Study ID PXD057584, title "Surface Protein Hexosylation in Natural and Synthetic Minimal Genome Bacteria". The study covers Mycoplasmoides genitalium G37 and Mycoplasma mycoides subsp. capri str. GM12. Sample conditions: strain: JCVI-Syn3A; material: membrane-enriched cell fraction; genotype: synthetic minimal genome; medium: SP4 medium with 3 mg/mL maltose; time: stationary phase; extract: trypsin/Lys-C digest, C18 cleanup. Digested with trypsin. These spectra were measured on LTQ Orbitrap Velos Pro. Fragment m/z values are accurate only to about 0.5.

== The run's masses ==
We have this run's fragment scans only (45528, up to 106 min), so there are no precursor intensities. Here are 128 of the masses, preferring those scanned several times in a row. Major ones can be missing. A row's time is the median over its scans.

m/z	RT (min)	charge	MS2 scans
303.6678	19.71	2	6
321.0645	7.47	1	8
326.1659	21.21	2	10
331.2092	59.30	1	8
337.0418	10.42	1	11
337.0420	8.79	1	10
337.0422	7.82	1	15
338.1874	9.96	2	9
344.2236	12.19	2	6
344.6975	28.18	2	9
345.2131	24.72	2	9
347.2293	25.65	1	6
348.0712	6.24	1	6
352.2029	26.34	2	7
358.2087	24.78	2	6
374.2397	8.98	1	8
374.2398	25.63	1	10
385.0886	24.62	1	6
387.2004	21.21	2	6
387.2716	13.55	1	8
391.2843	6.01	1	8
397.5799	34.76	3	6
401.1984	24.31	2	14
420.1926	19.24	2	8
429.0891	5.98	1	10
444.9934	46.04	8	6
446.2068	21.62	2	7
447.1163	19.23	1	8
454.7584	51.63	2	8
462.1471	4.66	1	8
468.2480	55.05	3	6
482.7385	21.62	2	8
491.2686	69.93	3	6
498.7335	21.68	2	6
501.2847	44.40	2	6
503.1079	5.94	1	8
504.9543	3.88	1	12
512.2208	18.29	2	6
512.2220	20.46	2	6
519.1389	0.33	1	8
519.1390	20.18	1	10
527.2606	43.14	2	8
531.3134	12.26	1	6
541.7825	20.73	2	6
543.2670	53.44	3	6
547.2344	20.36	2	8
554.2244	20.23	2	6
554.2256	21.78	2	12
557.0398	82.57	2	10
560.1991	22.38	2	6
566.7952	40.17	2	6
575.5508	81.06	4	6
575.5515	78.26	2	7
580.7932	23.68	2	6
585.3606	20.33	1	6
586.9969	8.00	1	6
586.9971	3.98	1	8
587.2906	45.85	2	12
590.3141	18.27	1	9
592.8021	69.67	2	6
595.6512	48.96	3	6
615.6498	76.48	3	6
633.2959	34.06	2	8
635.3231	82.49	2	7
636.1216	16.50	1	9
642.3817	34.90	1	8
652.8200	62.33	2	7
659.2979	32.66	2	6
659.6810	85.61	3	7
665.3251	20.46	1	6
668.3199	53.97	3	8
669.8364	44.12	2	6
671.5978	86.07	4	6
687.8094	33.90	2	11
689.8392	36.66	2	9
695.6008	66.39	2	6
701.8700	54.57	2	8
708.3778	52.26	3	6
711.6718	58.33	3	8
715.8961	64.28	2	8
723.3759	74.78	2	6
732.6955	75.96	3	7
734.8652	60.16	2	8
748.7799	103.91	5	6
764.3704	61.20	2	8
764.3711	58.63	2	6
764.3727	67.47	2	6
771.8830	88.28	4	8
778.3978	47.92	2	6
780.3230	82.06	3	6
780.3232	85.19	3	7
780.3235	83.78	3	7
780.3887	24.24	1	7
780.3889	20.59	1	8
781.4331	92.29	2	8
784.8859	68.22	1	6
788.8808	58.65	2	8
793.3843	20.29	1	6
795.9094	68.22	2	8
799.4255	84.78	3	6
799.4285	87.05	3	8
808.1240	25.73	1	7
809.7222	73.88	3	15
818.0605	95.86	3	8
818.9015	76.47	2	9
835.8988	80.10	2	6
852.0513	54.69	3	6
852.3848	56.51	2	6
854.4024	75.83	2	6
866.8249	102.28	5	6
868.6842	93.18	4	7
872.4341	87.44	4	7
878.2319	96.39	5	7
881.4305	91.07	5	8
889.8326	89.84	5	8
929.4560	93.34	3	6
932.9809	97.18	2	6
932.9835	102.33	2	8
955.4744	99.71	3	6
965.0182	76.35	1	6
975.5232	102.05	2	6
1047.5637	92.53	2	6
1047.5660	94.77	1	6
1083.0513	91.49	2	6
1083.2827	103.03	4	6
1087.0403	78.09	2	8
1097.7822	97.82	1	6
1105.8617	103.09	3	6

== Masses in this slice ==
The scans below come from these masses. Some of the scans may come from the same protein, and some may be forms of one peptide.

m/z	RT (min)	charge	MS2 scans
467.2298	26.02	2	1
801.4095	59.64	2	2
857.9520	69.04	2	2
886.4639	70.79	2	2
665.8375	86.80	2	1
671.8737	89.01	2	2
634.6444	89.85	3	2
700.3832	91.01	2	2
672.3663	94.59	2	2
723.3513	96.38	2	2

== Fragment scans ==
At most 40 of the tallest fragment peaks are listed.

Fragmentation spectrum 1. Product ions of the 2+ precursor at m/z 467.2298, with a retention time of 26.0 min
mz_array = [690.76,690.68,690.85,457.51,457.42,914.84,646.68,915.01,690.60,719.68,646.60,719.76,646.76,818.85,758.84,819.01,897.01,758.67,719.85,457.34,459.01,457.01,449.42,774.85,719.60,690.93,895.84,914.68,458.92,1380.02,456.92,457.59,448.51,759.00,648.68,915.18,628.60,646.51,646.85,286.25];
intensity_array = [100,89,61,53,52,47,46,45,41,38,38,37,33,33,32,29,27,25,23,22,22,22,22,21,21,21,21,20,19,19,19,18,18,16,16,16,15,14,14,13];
Annotation:
648.68 y6
719.68 y7
286.25 b3
Putative IDs:
  VDAGEVDTK - 25%
  anything else - 75%
Protein: Inorganic pyrophosphatase (ppa, A0AAE2JTF1, Mycoplasma mycoides), if the peptide is right

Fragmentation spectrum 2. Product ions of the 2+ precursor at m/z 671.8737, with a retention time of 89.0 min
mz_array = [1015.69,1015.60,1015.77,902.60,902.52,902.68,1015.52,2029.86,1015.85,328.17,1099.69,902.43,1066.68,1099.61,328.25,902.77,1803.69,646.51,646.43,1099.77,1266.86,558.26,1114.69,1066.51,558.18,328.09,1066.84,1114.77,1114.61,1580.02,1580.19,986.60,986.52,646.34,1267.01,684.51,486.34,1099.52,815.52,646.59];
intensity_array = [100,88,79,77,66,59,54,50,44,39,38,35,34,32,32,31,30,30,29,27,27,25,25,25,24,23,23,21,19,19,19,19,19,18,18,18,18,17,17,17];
Annotation:
486.34 y4
684.51 y6
815.52 y7
902.60 y8
1015.69 y9
1114.69 y10
558.26 y10^2
328.17 b3
986.60 b9
1099.69 b10
Putative IDs:
  NNVISMVVEIPK - 99%
Protein: Inorganic pyrophosphatase (ppa, A0AAE2JTF1, Mycoplasma mycoides)

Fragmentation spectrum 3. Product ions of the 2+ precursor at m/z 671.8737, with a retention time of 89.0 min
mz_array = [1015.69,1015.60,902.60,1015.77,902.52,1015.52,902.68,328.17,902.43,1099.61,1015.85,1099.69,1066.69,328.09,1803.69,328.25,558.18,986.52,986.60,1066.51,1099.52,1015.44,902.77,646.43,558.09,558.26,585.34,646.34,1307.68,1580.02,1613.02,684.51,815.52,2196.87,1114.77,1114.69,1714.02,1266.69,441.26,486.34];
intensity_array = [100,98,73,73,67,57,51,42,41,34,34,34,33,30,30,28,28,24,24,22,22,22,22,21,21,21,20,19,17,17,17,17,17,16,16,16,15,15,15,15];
Same precursor as scan 2 and at about the same time. The peaks in common include scan 2's b10, y4, y6, y7, y8, y9, y10 and y10^2.
Annotation:
486.34 y4
585.34 y5
684.51 y6
815.52 y7
902.60 y8
1015.69 y9
1114.77 y10
558.18 y10^2
328.17 b3
441.26 b4
986.52 b9
1099.61 b10
Putative IDs:
  NNVISMVVEIPK - 99%
Protein: Inorganic pyrophosphatase (ppa, A0AAE2JTF1, Mycoplasma mycoides)

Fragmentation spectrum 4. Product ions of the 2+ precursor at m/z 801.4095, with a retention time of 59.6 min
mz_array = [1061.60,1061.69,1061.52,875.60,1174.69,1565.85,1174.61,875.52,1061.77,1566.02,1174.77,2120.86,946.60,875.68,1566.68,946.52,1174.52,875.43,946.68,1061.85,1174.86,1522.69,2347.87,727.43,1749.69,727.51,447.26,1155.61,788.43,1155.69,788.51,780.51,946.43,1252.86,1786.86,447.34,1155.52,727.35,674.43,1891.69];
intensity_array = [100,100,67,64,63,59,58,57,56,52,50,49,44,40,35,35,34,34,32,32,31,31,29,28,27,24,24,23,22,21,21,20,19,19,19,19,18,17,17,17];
Annotation:
447.26 y5
674.43 y7
788.43 y8
875.60 y9
946.60 y10
1061.60 y11
1174.69 y12
727.43 b7
1155.61 b11
1252.86 b13-17
Putative IDs:
  ANEIIDASNNIGGSVK - 90%
Protein: Small ribosomal subunit protein uS7 (rpsG, Q8VMU1, Mycoplasma mycoides)

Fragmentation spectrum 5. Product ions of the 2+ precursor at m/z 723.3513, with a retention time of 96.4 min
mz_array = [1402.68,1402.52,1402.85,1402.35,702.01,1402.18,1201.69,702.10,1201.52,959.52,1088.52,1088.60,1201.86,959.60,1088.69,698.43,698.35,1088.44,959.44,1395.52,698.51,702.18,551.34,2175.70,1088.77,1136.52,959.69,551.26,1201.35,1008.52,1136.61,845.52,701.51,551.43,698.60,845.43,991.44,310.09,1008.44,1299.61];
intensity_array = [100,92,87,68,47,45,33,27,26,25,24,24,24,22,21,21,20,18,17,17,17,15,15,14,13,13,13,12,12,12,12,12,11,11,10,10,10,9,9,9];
Annotation:
310.09 y2
551.34 y4
698.43 y5
845.52 y6
959.52 y7
1088.52 y8
1201.69 y9
1008.52 b8
1136.52 b9
1299.61 b10
991.44 b8-17
Putative IDs:
  DEIENFFLQYK - 90%
Protein: Inorganic pyrophosphatase (ppa, A0AAE2JTF1, Mycoplasma mycoides)

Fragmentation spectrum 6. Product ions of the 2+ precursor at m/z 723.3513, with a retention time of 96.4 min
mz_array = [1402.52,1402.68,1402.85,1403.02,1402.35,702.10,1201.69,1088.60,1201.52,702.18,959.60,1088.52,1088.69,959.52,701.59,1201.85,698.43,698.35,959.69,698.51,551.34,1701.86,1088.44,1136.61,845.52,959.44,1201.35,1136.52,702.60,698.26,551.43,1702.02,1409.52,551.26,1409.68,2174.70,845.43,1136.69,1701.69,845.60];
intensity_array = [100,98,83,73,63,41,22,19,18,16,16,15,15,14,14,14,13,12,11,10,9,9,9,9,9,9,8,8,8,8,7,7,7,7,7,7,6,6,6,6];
Same precursor as scan 5 and at about the same time. Recurring here: scan 5's b9, y4, y5, y6, y7, y8 and y9.
Annotation:
551.34 y4
698.43 y5
845.52 y6
959.60 y7
1088.60 y8
1201.69 y9
1136.61 b9
Putative IDs:
  DEIENFFLQYK - 90%
Protein: Inorganic pyrophosphatase (ppa, A0AAE2JTF1, Mycoplasma mycoides)

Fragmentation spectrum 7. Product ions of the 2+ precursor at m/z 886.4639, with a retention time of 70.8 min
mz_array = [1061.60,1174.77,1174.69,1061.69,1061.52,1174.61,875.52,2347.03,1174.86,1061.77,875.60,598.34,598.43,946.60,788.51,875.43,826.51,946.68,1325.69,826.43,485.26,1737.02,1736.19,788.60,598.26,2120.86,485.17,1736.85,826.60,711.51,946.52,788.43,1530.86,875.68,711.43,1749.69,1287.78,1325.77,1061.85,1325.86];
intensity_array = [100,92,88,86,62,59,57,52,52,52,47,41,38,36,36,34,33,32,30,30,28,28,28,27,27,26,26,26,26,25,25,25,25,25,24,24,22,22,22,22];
Against scan 4, the neutral mass is about 170.11 Da heavier. Shared peaks include scan 4's y8, y9, y10, y11 and y12. Shifted by that mass: scan 4's b11 to 1325.69 (b12 here).
Annotation:
788.51 y8
875.52 y9
946.60 y10
1061.60 y11
1174.77 y12
1287.78 y13
1530.86 y15
485.26 b4
598.34 b5
711.51 b6
826.51 b7
1325.69 b12
Putative IDs:
  [Carbamidomethyl]-LANEIIDASNNIGGSVK - 70%
  anything else - 30%
Protein: Small ribosomal subunit protein uS7 (rpsG, Q8VMU1, Mycoplasma mycoides), if the peptide is right

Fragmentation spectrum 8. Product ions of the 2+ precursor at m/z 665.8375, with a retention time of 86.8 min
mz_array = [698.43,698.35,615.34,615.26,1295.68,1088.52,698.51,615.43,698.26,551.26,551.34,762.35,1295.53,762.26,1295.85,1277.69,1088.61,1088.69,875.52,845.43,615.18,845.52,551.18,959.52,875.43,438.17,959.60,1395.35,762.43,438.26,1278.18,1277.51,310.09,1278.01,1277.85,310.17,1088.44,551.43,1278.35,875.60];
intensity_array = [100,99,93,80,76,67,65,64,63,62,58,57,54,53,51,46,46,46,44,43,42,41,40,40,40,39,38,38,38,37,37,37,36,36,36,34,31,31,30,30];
Relative to scan 5, the neutral mass is about 115.03 Da lighter. Shared peaks include scan 5's y2, y4, y5, y6, y7 and y8.
Annotation:
310.09 y2
438.17 y3
551.26 y4
698.43 y5
845.43 y6
959.52 y7
1088.52 y8
615.34 b5-18
762.35 b6-18
875.43 b7-18
Putative IDs:
  EIENFFLQYK - 99%
Protein: Inorganic pyrophosphatase (ppa, A0AAE2JTF1, Mycoplasma mycoides)

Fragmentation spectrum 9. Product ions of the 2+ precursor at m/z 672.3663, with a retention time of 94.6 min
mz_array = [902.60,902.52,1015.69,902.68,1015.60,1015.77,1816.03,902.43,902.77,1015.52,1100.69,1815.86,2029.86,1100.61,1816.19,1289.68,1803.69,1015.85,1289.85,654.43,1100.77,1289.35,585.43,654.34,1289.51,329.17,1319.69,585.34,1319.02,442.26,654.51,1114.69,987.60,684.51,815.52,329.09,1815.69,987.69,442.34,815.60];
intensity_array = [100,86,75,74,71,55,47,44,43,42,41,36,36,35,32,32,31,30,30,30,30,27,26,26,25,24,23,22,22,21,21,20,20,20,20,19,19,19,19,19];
Relative to scan 2, this peptide measures about 0.99 Da heavier. The peaks in common include scan 2's y6, y7, y8, y9 and y10.
Annotation:
585.43 y5
684.51 y6
815.52 y7
902.60 y8
1015.69 y9
1114.69 y10
329.17 b3
442.26 b4
987.60 b9
1100.69 b10
Putative IDs:
  NN[Deamidated]VISMVVEIPK - 85%
  N[Deamidated]NVISMVVEIPK - 15%
Too few site-determining ions to place the modification firmly.
Protein: Inorganic pyrophosphatase (ppa, A0AAE2JTF1, Mycoplasma mycoides)

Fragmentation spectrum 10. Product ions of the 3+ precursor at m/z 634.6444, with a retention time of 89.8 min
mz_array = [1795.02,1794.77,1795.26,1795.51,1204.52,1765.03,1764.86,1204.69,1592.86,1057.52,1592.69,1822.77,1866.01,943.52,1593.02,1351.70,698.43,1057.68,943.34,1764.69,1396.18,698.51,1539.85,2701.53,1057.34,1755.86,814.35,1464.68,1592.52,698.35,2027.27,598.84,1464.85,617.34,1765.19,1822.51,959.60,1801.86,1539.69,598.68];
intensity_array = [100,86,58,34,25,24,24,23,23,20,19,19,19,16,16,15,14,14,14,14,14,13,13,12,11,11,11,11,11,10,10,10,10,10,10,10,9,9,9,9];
Compared with scan 5, this peptide measures about 456.22 Da heavier. The peaks in common include scan 5's y5 and y7. Moved by the same mass: scan 5's b8 to 1464.68 (b11 here), b9 to 1592.86 (b12 here), b10 to 1755.86 (b13 here).
Annotation:
698.43 y5
959.60 y7
1765.03 y13
814.35 b6
943.52 b7
1057.52 b8
1204.52 b9
1351.70 b10
1464.68 b11
1592.86 b12
1755.86 b13
Putative IDs:
  HYRDEIENFFLQYK - 99%
Protein: Inorganic pyrophosphatase (ppa, A0AAE2JTF1, Mycoplasma mycoides)

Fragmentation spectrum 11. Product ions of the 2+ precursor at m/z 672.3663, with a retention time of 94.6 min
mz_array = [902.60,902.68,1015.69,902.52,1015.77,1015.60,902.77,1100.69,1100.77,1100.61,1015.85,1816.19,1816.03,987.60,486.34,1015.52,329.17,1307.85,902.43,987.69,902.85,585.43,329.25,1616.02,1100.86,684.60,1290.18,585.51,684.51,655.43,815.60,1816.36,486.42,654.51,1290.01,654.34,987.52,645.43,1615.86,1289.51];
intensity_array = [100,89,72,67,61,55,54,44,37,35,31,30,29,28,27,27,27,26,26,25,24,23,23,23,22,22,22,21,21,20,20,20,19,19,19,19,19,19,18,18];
Same precursor as scan 9 and at about the same time. Recurring here: scan 9's b3, b9, b10, y5, y6, y7, y8 and y9.
Annotation:
486.34 y4
585.43 y5
684.60 y6
815.60 y7
902.60 y8
1015.69 y9
329.17 b3
987.60 b9
1100.69 b10
Putative IDs:
  NN[Deamidated]VISMVVEIPK - 70%
  N[Deamidated]NVISMVVEIPK - 25%
Too few site-determining ions to place the modification firmly.
Protein: Inorganic pyrophosphatase (ppa, A0AAE2JTF1, Mycoplasma mycoides)

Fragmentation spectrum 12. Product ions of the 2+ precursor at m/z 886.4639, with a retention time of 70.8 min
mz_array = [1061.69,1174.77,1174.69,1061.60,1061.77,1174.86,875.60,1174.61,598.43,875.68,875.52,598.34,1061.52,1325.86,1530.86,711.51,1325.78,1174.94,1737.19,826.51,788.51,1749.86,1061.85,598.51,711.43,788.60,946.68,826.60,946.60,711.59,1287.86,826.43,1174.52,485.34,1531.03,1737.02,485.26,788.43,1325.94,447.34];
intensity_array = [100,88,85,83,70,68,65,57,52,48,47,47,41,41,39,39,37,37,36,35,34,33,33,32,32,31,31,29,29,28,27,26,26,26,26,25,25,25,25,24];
Against scan 4, this peptide measures about 170.11 Da heavier. The peaks in common include that scan's y5, y8, y9, y10, y11 and y12. Shifted by that mass: that scan's b11 to 1325.86 (b12 here).
Annotation:
447.34 y5
788.51 y8
875.60 y9
946.68 y10
1061.69 y11
1174.77 y12
1287.86 y13
1530.86 y15
485.34 b4
598.43 b5
711.51 b6
826.51 b7
1325.86 b12
Putative IDs:
  [Carbamidomethyl]-LANEIIDASNNIGGSVK - 70%
  anything else - 30%
Protein: Small ribosomal subunit protein uS7 (rpsG, Q8VMU1, Mycoplasma mycoides), if the peptide is right

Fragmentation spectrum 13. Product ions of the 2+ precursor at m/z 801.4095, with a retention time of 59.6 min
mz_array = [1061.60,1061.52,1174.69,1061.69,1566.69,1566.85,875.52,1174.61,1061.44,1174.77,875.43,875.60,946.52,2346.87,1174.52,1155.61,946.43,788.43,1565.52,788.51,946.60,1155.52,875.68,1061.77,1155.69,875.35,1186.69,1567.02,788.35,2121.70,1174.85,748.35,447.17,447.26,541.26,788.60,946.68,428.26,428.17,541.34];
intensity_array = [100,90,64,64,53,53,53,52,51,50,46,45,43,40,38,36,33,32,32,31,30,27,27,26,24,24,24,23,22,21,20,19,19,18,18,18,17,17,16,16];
Same precursor as scan 4 and at about the same time. Recurring here: that scan's b11, y5, y8, y9, y10, y11 and y12.
Annotation:
447.17 y5
788.43 y8
875.52 y9
946.52 y10
1061.60 y11
1174.69 y12
428.26 b4
541.26 b5
1155.61 b11
Putative IDs:
  ANEIIDASNNIGGSVK - 90%
Protein: Small ribosomal subunit protein uS7 (rpsG, Q8VMU1, Mycoplasma mycoides)

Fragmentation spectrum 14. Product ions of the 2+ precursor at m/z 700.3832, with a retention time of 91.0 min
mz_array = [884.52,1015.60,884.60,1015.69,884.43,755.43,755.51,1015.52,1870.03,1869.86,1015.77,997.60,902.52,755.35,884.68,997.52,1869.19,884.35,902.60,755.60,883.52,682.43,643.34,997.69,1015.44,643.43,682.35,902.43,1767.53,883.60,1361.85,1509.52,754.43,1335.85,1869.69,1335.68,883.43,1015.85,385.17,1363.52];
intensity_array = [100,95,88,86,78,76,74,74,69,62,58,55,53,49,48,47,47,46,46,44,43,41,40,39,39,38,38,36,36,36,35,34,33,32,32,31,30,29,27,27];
Annotation: nothing assigned
Putative IDs: unknown

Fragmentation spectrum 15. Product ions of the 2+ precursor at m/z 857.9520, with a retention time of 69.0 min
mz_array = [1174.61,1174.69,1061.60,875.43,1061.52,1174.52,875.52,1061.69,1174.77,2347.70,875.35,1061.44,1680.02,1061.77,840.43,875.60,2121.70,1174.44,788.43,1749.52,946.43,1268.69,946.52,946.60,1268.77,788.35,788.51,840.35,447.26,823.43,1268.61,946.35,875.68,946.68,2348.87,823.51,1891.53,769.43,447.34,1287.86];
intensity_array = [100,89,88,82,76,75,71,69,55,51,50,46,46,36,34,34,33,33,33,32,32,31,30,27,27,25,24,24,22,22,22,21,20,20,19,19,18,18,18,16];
Compared with scan 4, the neutral mass is about 113.09 Da heavier. The peaks in common include that scan's y5, y8, y9, y10, y11 and y12. Shifted by that mass: that scan's b7 to 840.43 (b8 here), b11 to 1268.69 (b12 here).
Annotation:
447.26 y5
788.43 y8
875.43 y9
946.43 y10
1061.60 y11
1174.61 y12
1287.86 y13
769.43 b7
840.43 b8
1268.69 b12
823.43 b8-17
Putative IDs:
  LANEIIDASNNIGGSVK - 90%
Protein: Small ribosomal subunit protein uS7 (rpsG, Q8VMU1, Mycoplasma mycoides)

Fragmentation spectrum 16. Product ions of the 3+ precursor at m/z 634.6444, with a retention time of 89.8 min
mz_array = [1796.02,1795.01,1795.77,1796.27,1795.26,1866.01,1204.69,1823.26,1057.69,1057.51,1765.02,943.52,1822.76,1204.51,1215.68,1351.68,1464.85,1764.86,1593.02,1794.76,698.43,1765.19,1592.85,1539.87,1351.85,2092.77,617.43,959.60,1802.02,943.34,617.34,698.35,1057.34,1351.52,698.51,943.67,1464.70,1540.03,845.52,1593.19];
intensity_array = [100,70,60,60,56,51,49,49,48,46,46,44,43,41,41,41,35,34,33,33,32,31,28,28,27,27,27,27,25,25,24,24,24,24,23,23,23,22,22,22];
The same precursor as scan 10 and at about the same time. The peaks in common include that scan's b8, b9, b10, b11, b12, y5, y7 and y13.
Annotation:
698.43 y5
845.52 y6
959.60 y7
1765.02 y13
943.52 b7
1057.69 b8
1204.69 b9
1351.68 b10
1464.85 b11
1593.02 b12
Putative IDs:
  HYRDEIENFFLQYK - 98%
Protein: Inorganic pyrophosphatase (ppa, A0AAE2JTF1, Mycoplasma mycoides)

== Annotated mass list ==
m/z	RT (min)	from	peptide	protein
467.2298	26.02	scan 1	VDAGEVDTK (only a guess)	ppa, if the peptide is right
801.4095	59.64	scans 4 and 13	ANEIIDASNNIGGSVK	rpsG
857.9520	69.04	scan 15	LANEIIDASNNIGGSVK	rpsG
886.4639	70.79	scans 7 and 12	[Carbamidomethyl]-LANEIIDASNNIGGSVK (uncertain)	rpsG, if the peptide is right
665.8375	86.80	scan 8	EIENFFLQYK	ppa
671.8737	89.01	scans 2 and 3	NNVISMVVEIPK	ppa
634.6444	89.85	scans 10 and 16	HYRDEIENFFLQYK	ppa
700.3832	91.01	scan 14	unknown	-
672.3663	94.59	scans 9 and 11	NN[Deamidated]VISMVVEIPK (site uncertain)	ppa
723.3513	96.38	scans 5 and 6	DEIENFFLQYK	ppa

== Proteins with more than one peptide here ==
- Scans 2, 3, 5, 6, 8, 9, 10, 11 and 16: 4 peptides of Inorganic pyrophosphatase (ppa, A0AAE2JTF1, Mycoplasma mycoides). These scans cover residues 3-14 and 117-130 of its 186 residues. Scan 1 may belong here too.
- Scans 4, 13 and 15: 2 peptides of Small ribosomal subunit protein uS7 (rpsG, Q8VMU1, Mycoplasma mycoides). These scans cover residues 119-135 of its 155 residues. Scans 7 and 12 may belong here too.